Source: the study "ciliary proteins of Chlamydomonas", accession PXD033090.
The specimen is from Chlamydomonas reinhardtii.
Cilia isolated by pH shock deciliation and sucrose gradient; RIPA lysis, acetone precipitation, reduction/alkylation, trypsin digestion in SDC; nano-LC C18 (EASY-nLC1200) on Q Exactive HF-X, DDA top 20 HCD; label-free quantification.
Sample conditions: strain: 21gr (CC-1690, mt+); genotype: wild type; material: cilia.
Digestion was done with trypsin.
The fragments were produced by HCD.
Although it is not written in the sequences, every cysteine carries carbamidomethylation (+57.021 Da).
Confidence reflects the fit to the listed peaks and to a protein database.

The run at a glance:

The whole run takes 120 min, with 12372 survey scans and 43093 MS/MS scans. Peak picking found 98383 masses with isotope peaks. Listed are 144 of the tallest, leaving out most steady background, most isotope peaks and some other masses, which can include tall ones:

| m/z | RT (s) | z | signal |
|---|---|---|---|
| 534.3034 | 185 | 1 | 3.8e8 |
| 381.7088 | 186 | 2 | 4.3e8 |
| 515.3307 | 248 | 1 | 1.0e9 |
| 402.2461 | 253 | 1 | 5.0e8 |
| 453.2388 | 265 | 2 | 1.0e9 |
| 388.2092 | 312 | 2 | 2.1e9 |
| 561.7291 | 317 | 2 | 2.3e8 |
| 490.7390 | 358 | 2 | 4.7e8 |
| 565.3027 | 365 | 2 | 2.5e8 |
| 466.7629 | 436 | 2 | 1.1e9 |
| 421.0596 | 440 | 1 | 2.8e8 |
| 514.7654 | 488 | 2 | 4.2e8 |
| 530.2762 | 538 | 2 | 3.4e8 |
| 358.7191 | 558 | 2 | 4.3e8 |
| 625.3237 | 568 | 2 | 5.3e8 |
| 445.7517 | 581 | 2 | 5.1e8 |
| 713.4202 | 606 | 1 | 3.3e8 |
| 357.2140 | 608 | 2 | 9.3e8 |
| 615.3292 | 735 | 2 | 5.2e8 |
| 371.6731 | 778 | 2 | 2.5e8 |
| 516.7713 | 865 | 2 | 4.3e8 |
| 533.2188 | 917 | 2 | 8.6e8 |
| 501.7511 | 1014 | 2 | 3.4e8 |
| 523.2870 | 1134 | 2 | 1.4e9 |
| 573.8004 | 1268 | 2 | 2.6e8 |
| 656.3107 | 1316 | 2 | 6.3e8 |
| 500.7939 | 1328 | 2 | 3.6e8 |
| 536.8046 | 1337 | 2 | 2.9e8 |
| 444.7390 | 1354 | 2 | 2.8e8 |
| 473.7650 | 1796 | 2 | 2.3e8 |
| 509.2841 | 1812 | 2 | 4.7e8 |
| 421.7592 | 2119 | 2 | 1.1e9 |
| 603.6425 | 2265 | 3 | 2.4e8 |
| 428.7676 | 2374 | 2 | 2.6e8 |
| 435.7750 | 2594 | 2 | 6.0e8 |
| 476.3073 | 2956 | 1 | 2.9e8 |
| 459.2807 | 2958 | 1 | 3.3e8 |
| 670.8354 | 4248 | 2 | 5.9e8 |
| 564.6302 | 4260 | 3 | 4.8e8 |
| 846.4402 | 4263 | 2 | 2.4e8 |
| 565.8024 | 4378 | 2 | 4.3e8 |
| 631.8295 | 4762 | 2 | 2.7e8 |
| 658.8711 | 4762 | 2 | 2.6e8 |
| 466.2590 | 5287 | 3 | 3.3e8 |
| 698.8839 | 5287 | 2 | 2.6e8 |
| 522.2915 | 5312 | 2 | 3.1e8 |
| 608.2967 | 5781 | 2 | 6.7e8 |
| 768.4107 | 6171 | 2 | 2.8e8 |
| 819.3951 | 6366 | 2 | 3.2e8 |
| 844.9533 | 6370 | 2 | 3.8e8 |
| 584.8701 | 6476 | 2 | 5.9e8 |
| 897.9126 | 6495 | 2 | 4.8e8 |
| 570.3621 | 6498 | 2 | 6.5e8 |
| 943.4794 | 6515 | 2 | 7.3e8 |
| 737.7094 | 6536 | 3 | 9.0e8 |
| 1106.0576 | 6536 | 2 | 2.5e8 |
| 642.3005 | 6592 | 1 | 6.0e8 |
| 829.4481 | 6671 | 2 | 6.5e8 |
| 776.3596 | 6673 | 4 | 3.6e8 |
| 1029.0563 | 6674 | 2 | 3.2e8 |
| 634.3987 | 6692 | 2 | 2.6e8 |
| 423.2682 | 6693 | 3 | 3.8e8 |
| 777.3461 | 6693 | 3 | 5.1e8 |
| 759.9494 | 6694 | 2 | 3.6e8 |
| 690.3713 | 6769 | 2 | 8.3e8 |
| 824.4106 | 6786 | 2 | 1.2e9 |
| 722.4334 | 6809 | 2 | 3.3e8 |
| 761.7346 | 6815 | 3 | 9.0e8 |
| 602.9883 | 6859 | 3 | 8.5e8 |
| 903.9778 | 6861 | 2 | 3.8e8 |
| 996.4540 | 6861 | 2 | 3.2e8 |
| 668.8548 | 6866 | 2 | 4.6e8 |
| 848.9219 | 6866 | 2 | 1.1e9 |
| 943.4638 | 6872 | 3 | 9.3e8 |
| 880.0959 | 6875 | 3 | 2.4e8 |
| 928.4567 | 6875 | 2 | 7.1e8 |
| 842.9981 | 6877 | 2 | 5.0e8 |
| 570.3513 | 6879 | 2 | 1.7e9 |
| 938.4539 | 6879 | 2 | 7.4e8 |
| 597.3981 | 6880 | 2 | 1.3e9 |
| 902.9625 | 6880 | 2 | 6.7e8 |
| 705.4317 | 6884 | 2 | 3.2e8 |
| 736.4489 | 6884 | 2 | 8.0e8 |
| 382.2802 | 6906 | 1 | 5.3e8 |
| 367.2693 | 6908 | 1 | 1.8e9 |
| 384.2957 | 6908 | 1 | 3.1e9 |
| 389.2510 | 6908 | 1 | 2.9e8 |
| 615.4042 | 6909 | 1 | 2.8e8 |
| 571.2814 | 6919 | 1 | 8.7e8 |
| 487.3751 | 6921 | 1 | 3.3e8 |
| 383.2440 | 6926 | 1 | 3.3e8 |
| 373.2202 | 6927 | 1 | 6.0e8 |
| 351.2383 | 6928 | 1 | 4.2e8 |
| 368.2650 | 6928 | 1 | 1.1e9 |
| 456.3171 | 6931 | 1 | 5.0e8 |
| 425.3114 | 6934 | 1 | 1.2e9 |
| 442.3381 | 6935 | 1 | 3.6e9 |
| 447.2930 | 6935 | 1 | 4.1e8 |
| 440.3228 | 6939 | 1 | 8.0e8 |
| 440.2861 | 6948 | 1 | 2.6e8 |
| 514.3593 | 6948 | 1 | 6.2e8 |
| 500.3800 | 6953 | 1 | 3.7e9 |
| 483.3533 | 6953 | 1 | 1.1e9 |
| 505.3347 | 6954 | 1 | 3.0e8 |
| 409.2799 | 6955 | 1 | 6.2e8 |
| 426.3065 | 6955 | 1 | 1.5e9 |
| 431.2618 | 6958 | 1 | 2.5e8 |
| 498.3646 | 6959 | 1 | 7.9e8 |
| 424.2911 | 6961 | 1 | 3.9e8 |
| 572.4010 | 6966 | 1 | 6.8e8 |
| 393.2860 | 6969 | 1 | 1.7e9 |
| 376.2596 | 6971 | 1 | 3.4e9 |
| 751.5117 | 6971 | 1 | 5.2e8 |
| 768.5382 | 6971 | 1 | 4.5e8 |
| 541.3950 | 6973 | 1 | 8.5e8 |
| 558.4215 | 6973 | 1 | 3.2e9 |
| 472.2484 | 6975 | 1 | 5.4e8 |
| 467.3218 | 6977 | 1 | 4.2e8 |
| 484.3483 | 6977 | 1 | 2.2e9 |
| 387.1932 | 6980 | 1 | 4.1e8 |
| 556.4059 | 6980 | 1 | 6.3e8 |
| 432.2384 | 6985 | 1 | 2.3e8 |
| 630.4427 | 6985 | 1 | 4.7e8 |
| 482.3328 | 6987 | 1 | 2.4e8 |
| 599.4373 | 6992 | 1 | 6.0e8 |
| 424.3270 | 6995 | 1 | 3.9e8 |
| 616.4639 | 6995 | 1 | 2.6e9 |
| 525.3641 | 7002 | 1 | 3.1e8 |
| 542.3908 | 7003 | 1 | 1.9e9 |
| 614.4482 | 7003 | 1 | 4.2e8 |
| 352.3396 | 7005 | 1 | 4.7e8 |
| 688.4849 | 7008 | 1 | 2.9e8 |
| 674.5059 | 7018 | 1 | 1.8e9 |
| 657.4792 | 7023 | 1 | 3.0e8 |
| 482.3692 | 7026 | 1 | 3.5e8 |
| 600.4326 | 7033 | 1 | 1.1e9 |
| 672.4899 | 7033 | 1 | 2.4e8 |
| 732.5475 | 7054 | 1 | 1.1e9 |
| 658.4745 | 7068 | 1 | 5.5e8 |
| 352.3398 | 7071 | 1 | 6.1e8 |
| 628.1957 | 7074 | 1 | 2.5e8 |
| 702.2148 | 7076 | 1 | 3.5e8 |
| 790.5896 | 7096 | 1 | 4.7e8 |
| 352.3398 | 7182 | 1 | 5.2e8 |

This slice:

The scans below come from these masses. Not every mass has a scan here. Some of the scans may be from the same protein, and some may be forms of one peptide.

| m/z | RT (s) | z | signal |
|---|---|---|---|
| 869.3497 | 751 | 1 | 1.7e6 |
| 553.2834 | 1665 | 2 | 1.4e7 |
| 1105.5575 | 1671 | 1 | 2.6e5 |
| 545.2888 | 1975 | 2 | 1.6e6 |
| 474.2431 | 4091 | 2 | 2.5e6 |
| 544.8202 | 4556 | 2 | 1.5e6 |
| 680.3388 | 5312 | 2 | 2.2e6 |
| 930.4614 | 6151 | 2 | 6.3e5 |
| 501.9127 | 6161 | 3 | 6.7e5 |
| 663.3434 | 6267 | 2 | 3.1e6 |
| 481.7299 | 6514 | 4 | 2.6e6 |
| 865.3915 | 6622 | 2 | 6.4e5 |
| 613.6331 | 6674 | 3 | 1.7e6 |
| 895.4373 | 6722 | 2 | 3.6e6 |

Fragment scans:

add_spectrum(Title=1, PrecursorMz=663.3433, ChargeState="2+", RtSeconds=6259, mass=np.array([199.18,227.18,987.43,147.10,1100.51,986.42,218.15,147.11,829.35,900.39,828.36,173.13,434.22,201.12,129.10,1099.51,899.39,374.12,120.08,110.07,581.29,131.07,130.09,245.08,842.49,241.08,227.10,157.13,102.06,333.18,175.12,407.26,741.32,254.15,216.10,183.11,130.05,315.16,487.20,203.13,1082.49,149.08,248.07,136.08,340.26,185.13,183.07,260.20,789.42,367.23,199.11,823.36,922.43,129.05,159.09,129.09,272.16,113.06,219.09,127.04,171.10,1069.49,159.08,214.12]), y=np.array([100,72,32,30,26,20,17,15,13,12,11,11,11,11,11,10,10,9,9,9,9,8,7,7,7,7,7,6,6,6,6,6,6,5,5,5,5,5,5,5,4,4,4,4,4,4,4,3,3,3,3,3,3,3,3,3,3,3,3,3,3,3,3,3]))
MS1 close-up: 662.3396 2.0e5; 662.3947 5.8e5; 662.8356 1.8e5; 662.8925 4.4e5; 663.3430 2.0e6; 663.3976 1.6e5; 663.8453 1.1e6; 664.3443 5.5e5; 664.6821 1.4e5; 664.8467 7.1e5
Top hit: LLLSASCFTDAK
Match confidence: 99%
Labelled peaks:
- y1, 147.11
- y2, 218.15
- y3, 333.18
- y4, 434.22
- y5, 581.29
- y6, 741.32
- y7, 828.36
- y8, 899.39
- y9, 986.42
- y10, 1099.51
- b2, 227.18
- b3, 340.26
- y1-H2O, 129.10
- y1-NH3, 130.09
- y2-NH3, 201.12
- y3-H2O, 315.16
- y10-NH3, 1082.49
- a2, 199.18
- internal-SA, 159.08
- internal-SC, 248.07
- internal-LSA-H2O, 254.15
- internal-LSA, 272.16
- Imm-F, 120.08

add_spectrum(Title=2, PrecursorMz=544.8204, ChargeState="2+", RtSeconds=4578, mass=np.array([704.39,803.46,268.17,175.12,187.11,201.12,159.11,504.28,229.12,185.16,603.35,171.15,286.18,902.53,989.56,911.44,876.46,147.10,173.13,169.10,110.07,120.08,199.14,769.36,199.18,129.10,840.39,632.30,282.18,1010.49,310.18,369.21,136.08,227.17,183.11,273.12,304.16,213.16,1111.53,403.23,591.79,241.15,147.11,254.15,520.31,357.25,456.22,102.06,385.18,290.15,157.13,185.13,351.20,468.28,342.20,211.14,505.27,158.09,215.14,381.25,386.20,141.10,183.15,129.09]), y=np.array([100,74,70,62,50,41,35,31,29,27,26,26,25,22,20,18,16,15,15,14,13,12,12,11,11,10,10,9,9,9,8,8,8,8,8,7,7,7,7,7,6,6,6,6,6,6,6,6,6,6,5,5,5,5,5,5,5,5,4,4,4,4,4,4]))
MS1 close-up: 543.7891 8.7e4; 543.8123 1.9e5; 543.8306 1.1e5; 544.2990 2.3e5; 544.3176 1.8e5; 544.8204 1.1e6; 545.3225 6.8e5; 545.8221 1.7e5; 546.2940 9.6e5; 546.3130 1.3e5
Top hit: VSVVTVTLDR
Match confidence: 99%
Labelled peaks:
- y1, 175.12
- y2, 290.15
- y3, 403.23
- y4, 504.28
- y5, 603.35
- y6, 704.39
- y7, 803.46
- y8, 902.53
- y9, 989.56
- b2, 187.11
- b3, 286.18
- y1-NH3, 158.09
- y2-NH3, 273.12
- y3-NH3, 386.20
- b2-H2O, 169.10
- b3-H2O, 268.17
- b5-H2O, 468.28
- a2, 159.11
- internal-VV-CO, 171.15
- internal-VT-CO, 173.13
- internal-VT-H2O, 183.11
- internal-VV, 199.14
- internal-VT, 201.12
- internal-TL, 215.14
- internal-LD, 229.12

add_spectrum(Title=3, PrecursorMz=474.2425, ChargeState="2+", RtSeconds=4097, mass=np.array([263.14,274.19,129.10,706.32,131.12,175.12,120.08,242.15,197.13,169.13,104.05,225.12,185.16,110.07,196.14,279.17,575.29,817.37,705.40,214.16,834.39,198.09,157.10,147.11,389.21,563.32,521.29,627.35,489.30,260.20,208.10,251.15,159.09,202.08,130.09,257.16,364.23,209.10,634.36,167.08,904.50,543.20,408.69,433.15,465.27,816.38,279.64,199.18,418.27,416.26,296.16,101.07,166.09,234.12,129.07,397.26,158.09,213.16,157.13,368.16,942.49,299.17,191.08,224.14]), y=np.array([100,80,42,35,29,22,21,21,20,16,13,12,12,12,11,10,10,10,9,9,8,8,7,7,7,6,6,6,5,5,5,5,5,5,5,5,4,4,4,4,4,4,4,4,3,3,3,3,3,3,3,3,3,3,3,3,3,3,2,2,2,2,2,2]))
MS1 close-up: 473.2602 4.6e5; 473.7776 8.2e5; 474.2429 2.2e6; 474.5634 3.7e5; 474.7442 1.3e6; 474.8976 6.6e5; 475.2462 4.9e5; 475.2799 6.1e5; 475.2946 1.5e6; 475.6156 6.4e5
Top hit: IQMWDVR
Match confidence: 99%
Labelled peaks:
- y1, 175.12
- y2, 274.19
- y3, 389.21
- y4, 575.29
- y6, 834.39
- b2, 242.15
- y1-NH3, 158.09
- y2-NH3, 257.16
- y4-NH3^2, 279.64
- y6-H2O, 816.38
- y6-NH3, 817.37
- y6-H2O^2, 408.69
- b2-H2O, 224.14
- b2-NH3, 225.12
- a2, 214.16
- internal-MWD, 433.15
- Imm-Q, 101.07
- Imm-M, 104.05
- Imm-W, 159.09

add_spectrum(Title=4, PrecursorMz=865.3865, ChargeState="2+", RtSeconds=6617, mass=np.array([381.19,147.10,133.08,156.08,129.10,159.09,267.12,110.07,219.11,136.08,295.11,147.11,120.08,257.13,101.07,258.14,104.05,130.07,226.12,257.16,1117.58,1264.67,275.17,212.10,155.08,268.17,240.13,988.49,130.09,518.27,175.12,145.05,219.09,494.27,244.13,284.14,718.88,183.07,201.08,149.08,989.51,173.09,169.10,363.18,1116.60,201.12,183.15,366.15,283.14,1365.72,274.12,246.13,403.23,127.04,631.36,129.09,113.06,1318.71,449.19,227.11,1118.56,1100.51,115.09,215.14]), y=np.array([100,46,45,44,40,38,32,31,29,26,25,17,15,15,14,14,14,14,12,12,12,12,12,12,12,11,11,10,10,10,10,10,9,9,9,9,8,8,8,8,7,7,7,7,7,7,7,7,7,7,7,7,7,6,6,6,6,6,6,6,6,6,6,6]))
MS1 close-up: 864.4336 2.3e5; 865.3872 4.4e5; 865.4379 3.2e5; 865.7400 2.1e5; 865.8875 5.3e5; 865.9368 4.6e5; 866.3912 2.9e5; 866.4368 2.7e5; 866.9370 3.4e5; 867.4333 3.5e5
Top hit: AAGGATCAQMWMIPGAH
Match confidence: 80%
Labelled peaks:
- y1, 156.08
- y2, 227.11
- y3, 284.14
- y4, 381.19
- y5, 494.27
- b4, 257.13
- y4-H2O, 363.18
- a2, 115.09
- internal-PGA, 226.12
- internal-IPG, 268.17
- Imm-Q, 101.07
- Imm-H, 110.07
- Imm-W, 159.09

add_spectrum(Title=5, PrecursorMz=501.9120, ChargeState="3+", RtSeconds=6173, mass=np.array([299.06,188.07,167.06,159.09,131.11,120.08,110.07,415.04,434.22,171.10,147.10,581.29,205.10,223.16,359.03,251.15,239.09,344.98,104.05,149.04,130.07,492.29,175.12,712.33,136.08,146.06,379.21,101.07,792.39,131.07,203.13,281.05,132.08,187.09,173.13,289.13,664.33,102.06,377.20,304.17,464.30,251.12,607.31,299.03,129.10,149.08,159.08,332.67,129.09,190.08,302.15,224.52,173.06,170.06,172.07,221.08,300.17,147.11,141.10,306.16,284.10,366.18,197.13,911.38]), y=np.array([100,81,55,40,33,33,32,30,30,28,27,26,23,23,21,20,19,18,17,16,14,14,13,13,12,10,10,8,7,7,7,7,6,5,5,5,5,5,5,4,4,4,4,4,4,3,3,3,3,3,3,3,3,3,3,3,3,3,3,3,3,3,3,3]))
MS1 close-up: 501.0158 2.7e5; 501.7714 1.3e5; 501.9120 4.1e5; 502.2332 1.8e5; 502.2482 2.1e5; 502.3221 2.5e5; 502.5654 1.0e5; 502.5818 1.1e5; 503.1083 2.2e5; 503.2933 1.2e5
Top hit: HIAGLN(deam)GQMFGAMR
Match confidence: 99%
Labelled peaks:
- y1, 175.12
- y2, 306.16
- y3, 377.20
- y4, 434.22
- y5, 581.29
- y6, 712.33
- b2, 251.15
- b4, 379.21
- b5, 492.29
- b6, 607.31
- b7^2, 332.67
- b8, 792.39
- y2-NH3, 289.13
- b3-H2O, 304.17
- a2, 223.16
- a5, 464.30
- Imm-Q, 101.07
- Imm-M, 104.05
- Imm-H, 110.07
- Imm-F, 120.08

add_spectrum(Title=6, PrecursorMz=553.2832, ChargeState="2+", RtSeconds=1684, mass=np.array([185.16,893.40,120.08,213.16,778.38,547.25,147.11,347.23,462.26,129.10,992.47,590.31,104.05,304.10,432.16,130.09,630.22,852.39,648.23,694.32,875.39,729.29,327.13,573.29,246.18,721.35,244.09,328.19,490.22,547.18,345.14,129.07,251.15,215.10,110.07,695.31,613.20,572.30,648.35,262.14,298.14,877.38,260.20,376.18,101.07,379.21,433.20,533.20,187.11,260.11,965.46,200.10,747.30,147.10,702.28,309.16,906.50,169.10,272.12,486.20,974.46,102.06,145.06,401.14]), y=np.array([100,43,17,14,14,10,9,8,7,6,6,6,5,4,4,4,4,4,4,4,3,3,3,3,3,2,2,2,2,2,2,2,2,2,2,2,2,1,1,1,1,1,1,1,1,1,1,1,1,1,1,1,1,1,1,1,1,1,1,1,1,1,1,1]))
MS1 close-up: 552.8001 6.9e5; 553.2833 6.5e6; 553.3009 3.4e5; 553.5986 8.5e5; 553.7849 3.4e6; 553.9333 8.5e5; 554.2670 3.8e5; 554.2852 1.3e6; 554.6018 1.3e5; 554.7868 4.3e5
Top hit: IVGAAVM(ox)ADDK
Match confidence: 98%
Labelled peaks:
- y1, 147.11
- y2, 262.14
- y9, 893.40
- y10, 992.47
- b2, 213.16
- y1-H2O, 129.10
- y1-NH3, 130.09
- y9-H2O, 875.39
- y10-H2O, 974.46
- a2, 185.16
- internal-GA-CO, 101.07
- internal-GA, 129.07
- internal-GAA, 200.10
- Imm-M, 104.05

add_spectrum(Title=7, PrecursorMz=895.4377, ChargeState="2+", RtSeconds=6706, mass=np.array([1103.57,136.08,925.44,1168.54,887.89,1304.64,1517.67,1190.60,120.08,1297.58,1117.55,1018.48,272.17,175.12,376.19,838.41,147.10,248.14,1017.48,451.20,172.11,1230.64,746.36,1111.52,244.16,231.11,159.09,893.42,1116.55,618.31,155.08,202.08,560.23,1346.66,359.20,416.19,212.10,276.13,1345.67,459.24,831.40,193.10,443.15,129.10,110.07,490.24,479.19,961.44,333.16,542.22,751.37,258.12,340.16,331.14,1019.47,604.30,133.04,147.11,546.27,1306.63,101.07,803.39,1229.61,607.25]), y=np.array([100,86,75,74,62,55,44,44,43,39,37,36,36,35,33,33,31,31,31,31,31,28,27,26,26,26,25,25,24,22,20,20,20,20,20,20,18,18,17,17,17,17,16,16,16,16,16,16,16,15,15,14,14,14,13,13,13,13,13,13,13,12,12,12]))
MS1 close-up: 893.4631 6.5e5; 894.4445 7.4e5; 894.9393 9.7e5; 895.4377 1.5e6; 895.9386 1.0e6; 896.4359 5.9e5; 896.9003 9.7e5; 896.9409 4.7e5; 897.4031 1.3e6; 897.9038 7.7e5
Top hit: GSNSDVIVWDVAACAPK isolated at M+1
Match confidence: 90%
Labelled peaks:
- y1, 147.11
- y2, 244.16
- y5, 546.27
- y8, 831.40
- y9, 1017.48
- y10, 1116.55
- b6, 560.23
- y1-H2O, 129.10
- b5-H2O, 443.15
- b6-H2O, 542.22
- Imm-C(cam), 133.04
- Imm-W, 159.09
- y9 isotope, 1018.48
- y10 isotope, 1117.55

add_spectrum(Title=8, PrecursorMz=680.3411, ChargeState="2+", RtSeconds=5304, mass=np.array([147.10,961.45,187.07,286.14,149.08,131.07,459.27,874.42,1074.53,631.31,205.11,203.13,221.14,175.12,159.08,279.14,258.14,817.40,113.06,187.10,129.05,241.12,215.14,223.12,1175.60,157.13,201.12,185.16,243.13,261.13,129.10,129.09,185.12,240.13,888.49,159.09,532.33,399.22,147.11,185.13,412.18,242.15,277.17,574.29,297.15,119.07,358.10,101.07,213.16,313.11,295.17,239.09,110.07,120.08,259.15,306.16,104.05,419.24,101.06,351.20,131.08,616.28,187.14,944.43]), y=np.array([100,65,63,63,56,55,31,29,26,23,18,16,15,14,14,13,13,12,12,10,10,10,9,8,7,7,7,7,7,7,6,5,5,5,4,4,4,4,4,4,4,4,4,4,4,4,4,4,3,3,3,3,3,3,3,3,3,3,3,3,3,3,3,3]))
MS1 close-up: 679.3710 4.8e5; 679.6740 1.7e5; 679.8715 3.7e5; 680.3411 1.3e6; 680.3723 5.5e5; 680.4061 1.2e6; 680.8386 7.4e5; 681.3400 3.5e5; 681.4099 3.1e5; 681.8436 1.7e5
Top hit: DAVISGWGDGNIR
Match confidence: 99%
Labelled peaks:
- y1, 175.12
- y4, 459.27
- y5, 574.29
- y6, 631.31
- y7, 817.40
- y8, 874.42
- y9, 961.45
- y10, 1074.53
- b2, 187.07
- b3, 286.14
- b4, 399.22
- y9-NH3, 944.43
- a2, 159.08
- a3, 258.14
- internal-VI-CO, 185.16
- internal-IS, 201.12
- internal-VI, 213.16
- Imm-W, 159.09

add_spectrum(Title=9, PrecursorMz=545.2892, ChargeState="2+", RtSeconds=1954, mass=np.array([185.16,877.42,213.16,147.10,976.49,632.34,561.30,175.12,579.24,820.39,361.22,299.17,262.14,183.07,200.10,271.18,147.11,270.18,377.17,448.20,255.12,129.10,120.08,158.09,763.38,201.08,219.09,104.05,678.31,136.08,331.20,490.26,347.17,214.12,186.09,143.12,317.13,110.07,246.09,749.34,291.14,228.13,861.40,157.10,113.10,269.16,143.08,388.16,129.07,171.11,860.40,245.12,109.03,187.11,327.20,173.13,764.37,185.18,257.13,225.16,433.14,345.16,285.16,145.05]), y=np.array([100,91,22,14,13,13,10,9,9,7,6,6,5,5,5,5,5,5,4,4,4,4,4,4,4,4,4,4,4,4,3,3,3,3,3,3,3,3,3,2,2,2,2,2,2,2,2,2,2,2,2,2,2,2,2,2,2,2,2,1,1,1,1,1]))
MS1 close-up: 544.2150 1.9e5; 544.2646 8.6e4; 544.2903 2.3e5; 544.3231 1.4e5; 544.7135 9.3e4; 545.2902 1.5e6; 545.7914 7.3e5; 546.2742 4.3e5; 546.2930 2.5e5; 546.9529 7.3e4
Relative to scan 6, this peptide measures about 15.99 Da lighter. Shared peaks include that scan's b2, y1 and y2. Moved by the same mass: that scan's y9 to 877.42, y10 to 976.49.
Top hit: IVGAAVMADDK
Match confidence: 90%
Labelled peaks:
- y1, 147.11
- y2, 262.14
- y3, 377.17
- y4, 448.20
- y5, 579.24
- y6, 678.31
- y7, 749.34
- y8, 820.39
- y9, 877.42
- y10, 976.49
- b2, 213.16
- b3, 270.18
- y1-H2O, 129.10
- a2, 185.16
- internal-GA, 129.07
- internal-AA, 143.08
- internal-AV-CO, 143.12
- internal-VG, 157.10
- internal-AV, 171.11
- internal-GAA, 200.10
- internal-VGA, 228.13
- internal-VGAA, 299.17
- internal-MADD, 433.14
- Imm-M, 104.05

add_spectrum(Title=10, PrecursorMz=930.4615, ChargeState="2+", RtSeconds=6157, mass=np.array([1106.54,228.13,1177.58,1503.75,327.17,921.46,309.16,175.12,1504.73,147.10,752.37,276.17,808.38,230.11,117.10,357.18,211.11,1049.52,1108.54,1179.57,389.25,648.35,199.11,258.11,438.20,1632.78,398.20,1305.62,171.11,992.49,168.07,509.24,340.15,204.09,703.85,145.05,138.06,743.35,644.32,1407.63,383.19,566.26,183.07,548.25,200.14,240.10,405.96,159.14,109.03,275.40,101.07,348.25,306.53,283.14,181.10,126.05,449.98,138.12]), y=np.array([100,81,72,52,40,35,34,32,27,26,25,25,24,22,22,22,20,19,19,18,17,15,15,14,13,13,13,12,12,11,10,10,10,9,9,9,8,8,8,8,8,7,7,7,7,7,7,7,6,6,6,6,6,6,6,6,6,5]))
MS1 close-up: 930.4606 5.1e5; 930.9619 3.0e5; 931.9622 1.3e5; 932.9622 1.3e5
Top hit: VQEPTQAGGALCCVLTR
Match confidence: 99%
Labelled peaks:
- y1, 175.12
- y2, 276.17
- y3, 389.25
- y5, 648.35
- y6, 808.38
- y7, 921.46
- y8, 992.49
- y9, 1049.52
- y10, 1106.54
- y11, 1177.58
- y13^2, 703.85
- y14, 1503.75
- y14^2, 752.37
- y15, 1632.78
- b2, 228.13
- b3, 357.18
- y12-H2O^2, 644.32
- b2-NH3, 211.11
- b3-NH3, 340.15
- a2, 200.14
- internal-PT-CO, 171.11
- internal-PT-H2O, 181.10
- internal-PT, 199.11
- internal-TQ, 230.11
- internal-QE-H2O, 240.10
- internal-QE, 258.11
- internal-PTQ-H2O, 309.16
- internal-PTQ, 327.17
- internal-PTQA, 398.20
- Imm-Q, 101.07

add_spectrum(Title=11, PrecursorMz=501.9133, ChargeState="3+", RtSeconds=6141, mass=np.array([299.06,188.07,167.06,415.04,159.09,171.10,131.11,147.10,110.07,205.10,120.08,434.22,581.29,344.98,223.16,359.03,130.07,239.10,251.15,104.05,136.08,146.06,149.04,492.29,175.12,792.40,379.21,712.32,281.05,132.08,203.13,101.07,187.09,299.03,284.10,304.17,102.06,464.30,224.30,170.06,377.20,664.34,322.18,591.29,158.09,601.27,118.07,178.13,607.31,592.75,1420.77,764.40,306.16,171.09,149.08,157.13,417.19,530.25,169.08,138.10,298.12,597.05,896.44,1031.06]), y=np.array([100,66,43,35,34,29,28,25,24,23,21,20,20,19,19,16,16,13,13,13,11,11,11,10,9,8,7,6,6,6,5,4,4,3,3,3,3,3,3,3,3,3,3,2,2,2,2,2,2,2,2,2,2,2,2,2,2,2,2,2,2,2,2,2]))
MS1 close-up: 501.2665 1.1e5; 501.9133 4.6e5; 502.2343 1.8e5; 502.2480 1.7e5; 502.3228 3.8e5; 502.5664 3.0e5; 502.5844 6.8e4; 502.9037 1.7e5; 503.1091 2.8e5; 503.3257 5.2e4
Same precursor as scan 5. Shared peaks include that scan's b6, b8, y1, y2, y3, y4, y5 and y6.
Top hit: HIAGLN(deam)GQMFGAMR
Match confidence: 99%
Labelled peaks:
- y1, 175.12
- y2, 306.16
- y3, 377.20
- y4, 434.22
- y5, 581.29
- y6, 712.32
- b2, 251.15
- b3, 322.18
- b4, 379.21
- b5, 492.29
- b6, 607.31
- b7, 664.34
- b8, 792.40
- y1-NH3, 158.09
- y4-NH3, 417.19
- a2, 223.16
- a5, 464.30
- a8, 764.40
- Imm-Q, 101.07
- Imm-M, 104.05
- Imm-H, 110.07
- Imm-F, 120.08

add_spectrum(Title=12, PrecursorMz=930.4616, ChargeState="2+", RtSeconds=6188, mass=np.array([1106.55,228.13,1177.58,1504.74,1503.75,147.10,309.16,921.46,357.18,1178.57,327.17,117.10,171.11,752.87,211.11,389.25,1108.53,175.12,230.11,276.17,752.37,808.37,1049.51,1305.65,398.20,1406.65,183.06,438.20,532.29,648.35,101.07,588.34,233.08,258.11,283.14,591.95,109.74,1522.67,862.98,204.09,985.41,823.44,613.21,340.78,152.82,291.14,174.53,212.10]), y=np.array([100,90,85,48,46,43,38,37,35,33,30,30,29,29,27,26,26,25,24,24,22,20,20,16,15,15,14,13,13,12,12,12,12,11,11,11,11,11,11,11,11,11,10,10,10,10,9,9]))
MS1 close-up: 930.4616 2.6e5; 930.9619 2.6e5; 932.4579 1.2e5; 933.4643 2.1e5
Same precursor as scan 10. The peaks in common include scan 10's y5, y6, y7, y9, y10, y11, y14 and y14^2.
Top hit: VQEPTQAGGALCCVLTR
Match confidence: 99%
Labelled peaks:
- y1, 175.12
- y2, 276.17
- y3, 389.25
- y5, 648.35
- y6, 808.37
- y7, 921.46
- y9, 1049.51
- y10, 1106.55
- y11, 1177.58
- y12, 1305.65
- y14, 1503.75
- y14^2, 752.37
- b2, 228.13
- b3, 357.18
- b2-NH3, 211.11
- internal-TQ-H2O, 212.10
- internal-TQ, 230.11
- internal-QE, 258.11
- internal-PTQ-H2O, 309.16
- internal-PTQ, 327.17
- internal-PTQA, 398.20
- Imm-Q, 101.07
- y14^2 isotope, 752.87
- y14 isotope, 1504.74

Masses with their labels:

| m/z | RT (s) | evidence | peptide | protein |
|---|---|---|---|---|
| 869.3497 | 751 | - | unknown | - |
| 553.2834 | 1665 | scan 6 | IVGAAVM(ox)ADDK | Uncharacterized protein (A0A2K3CQT7) |
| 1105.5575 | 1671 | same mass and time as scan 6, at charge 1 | IVGAAVM(ox)ADDK | Uncharacterized protein (A0A2K3CQT7) |
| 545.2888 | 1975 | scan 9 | IVGAAVMADDK | Uncharacterized protein (A0A2K3CQT7) |
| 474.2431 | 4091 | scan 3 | IQMWDVR | Uncharacterized protein (A0A2K3CQT7) |
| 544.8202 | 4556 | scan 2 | VSVVTVTLDR | Uncharacterized protein (A0A2K3CQT7) |
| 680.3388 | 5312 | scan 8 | DAVISGWGDGNIR | Uncharacterized protein (A0A2K3CQT7) |
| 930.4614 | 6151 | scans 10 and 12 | VQEPTQAGGALCCVLTR | Uncharacterized protein (A0A2K3CQT7) |
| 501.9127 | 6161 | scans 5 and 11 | HIAGLN(deam)GQMFGAMR | Uncharacterized protein (A0A2K3CQT7) |
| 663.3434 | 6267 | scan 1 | LLLSASCFTDAK | Uncharacterized protein (A0A2K3CQT7) |
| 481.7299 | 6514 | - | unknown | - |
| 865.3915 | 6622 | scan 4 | AAGGATCAQMWMIPGAH (uncertain) | Uncharacterized protein (A0A2K3CQT7), if the peptide is right |
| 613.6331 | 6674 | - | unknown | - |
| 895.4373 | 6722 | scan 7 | GSNSDVIVWDVAACAPK isolated at M+1 | Uncharacterized protein (A0A2K3CQT7) |

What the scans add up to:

- Scans 1, 2, 3, 5, 6, 7, 8, 9, 10, 11 and 12: 8 peptides of Uncharacterized protein (CHLRE_17g728650v5, A0A2K3CQT7). These scans cover residues 7-20, 78-94, 115-126, 365-394, 465-475, 516-525 and 527-533 of its 618 residues. Scan 4 may belong here too.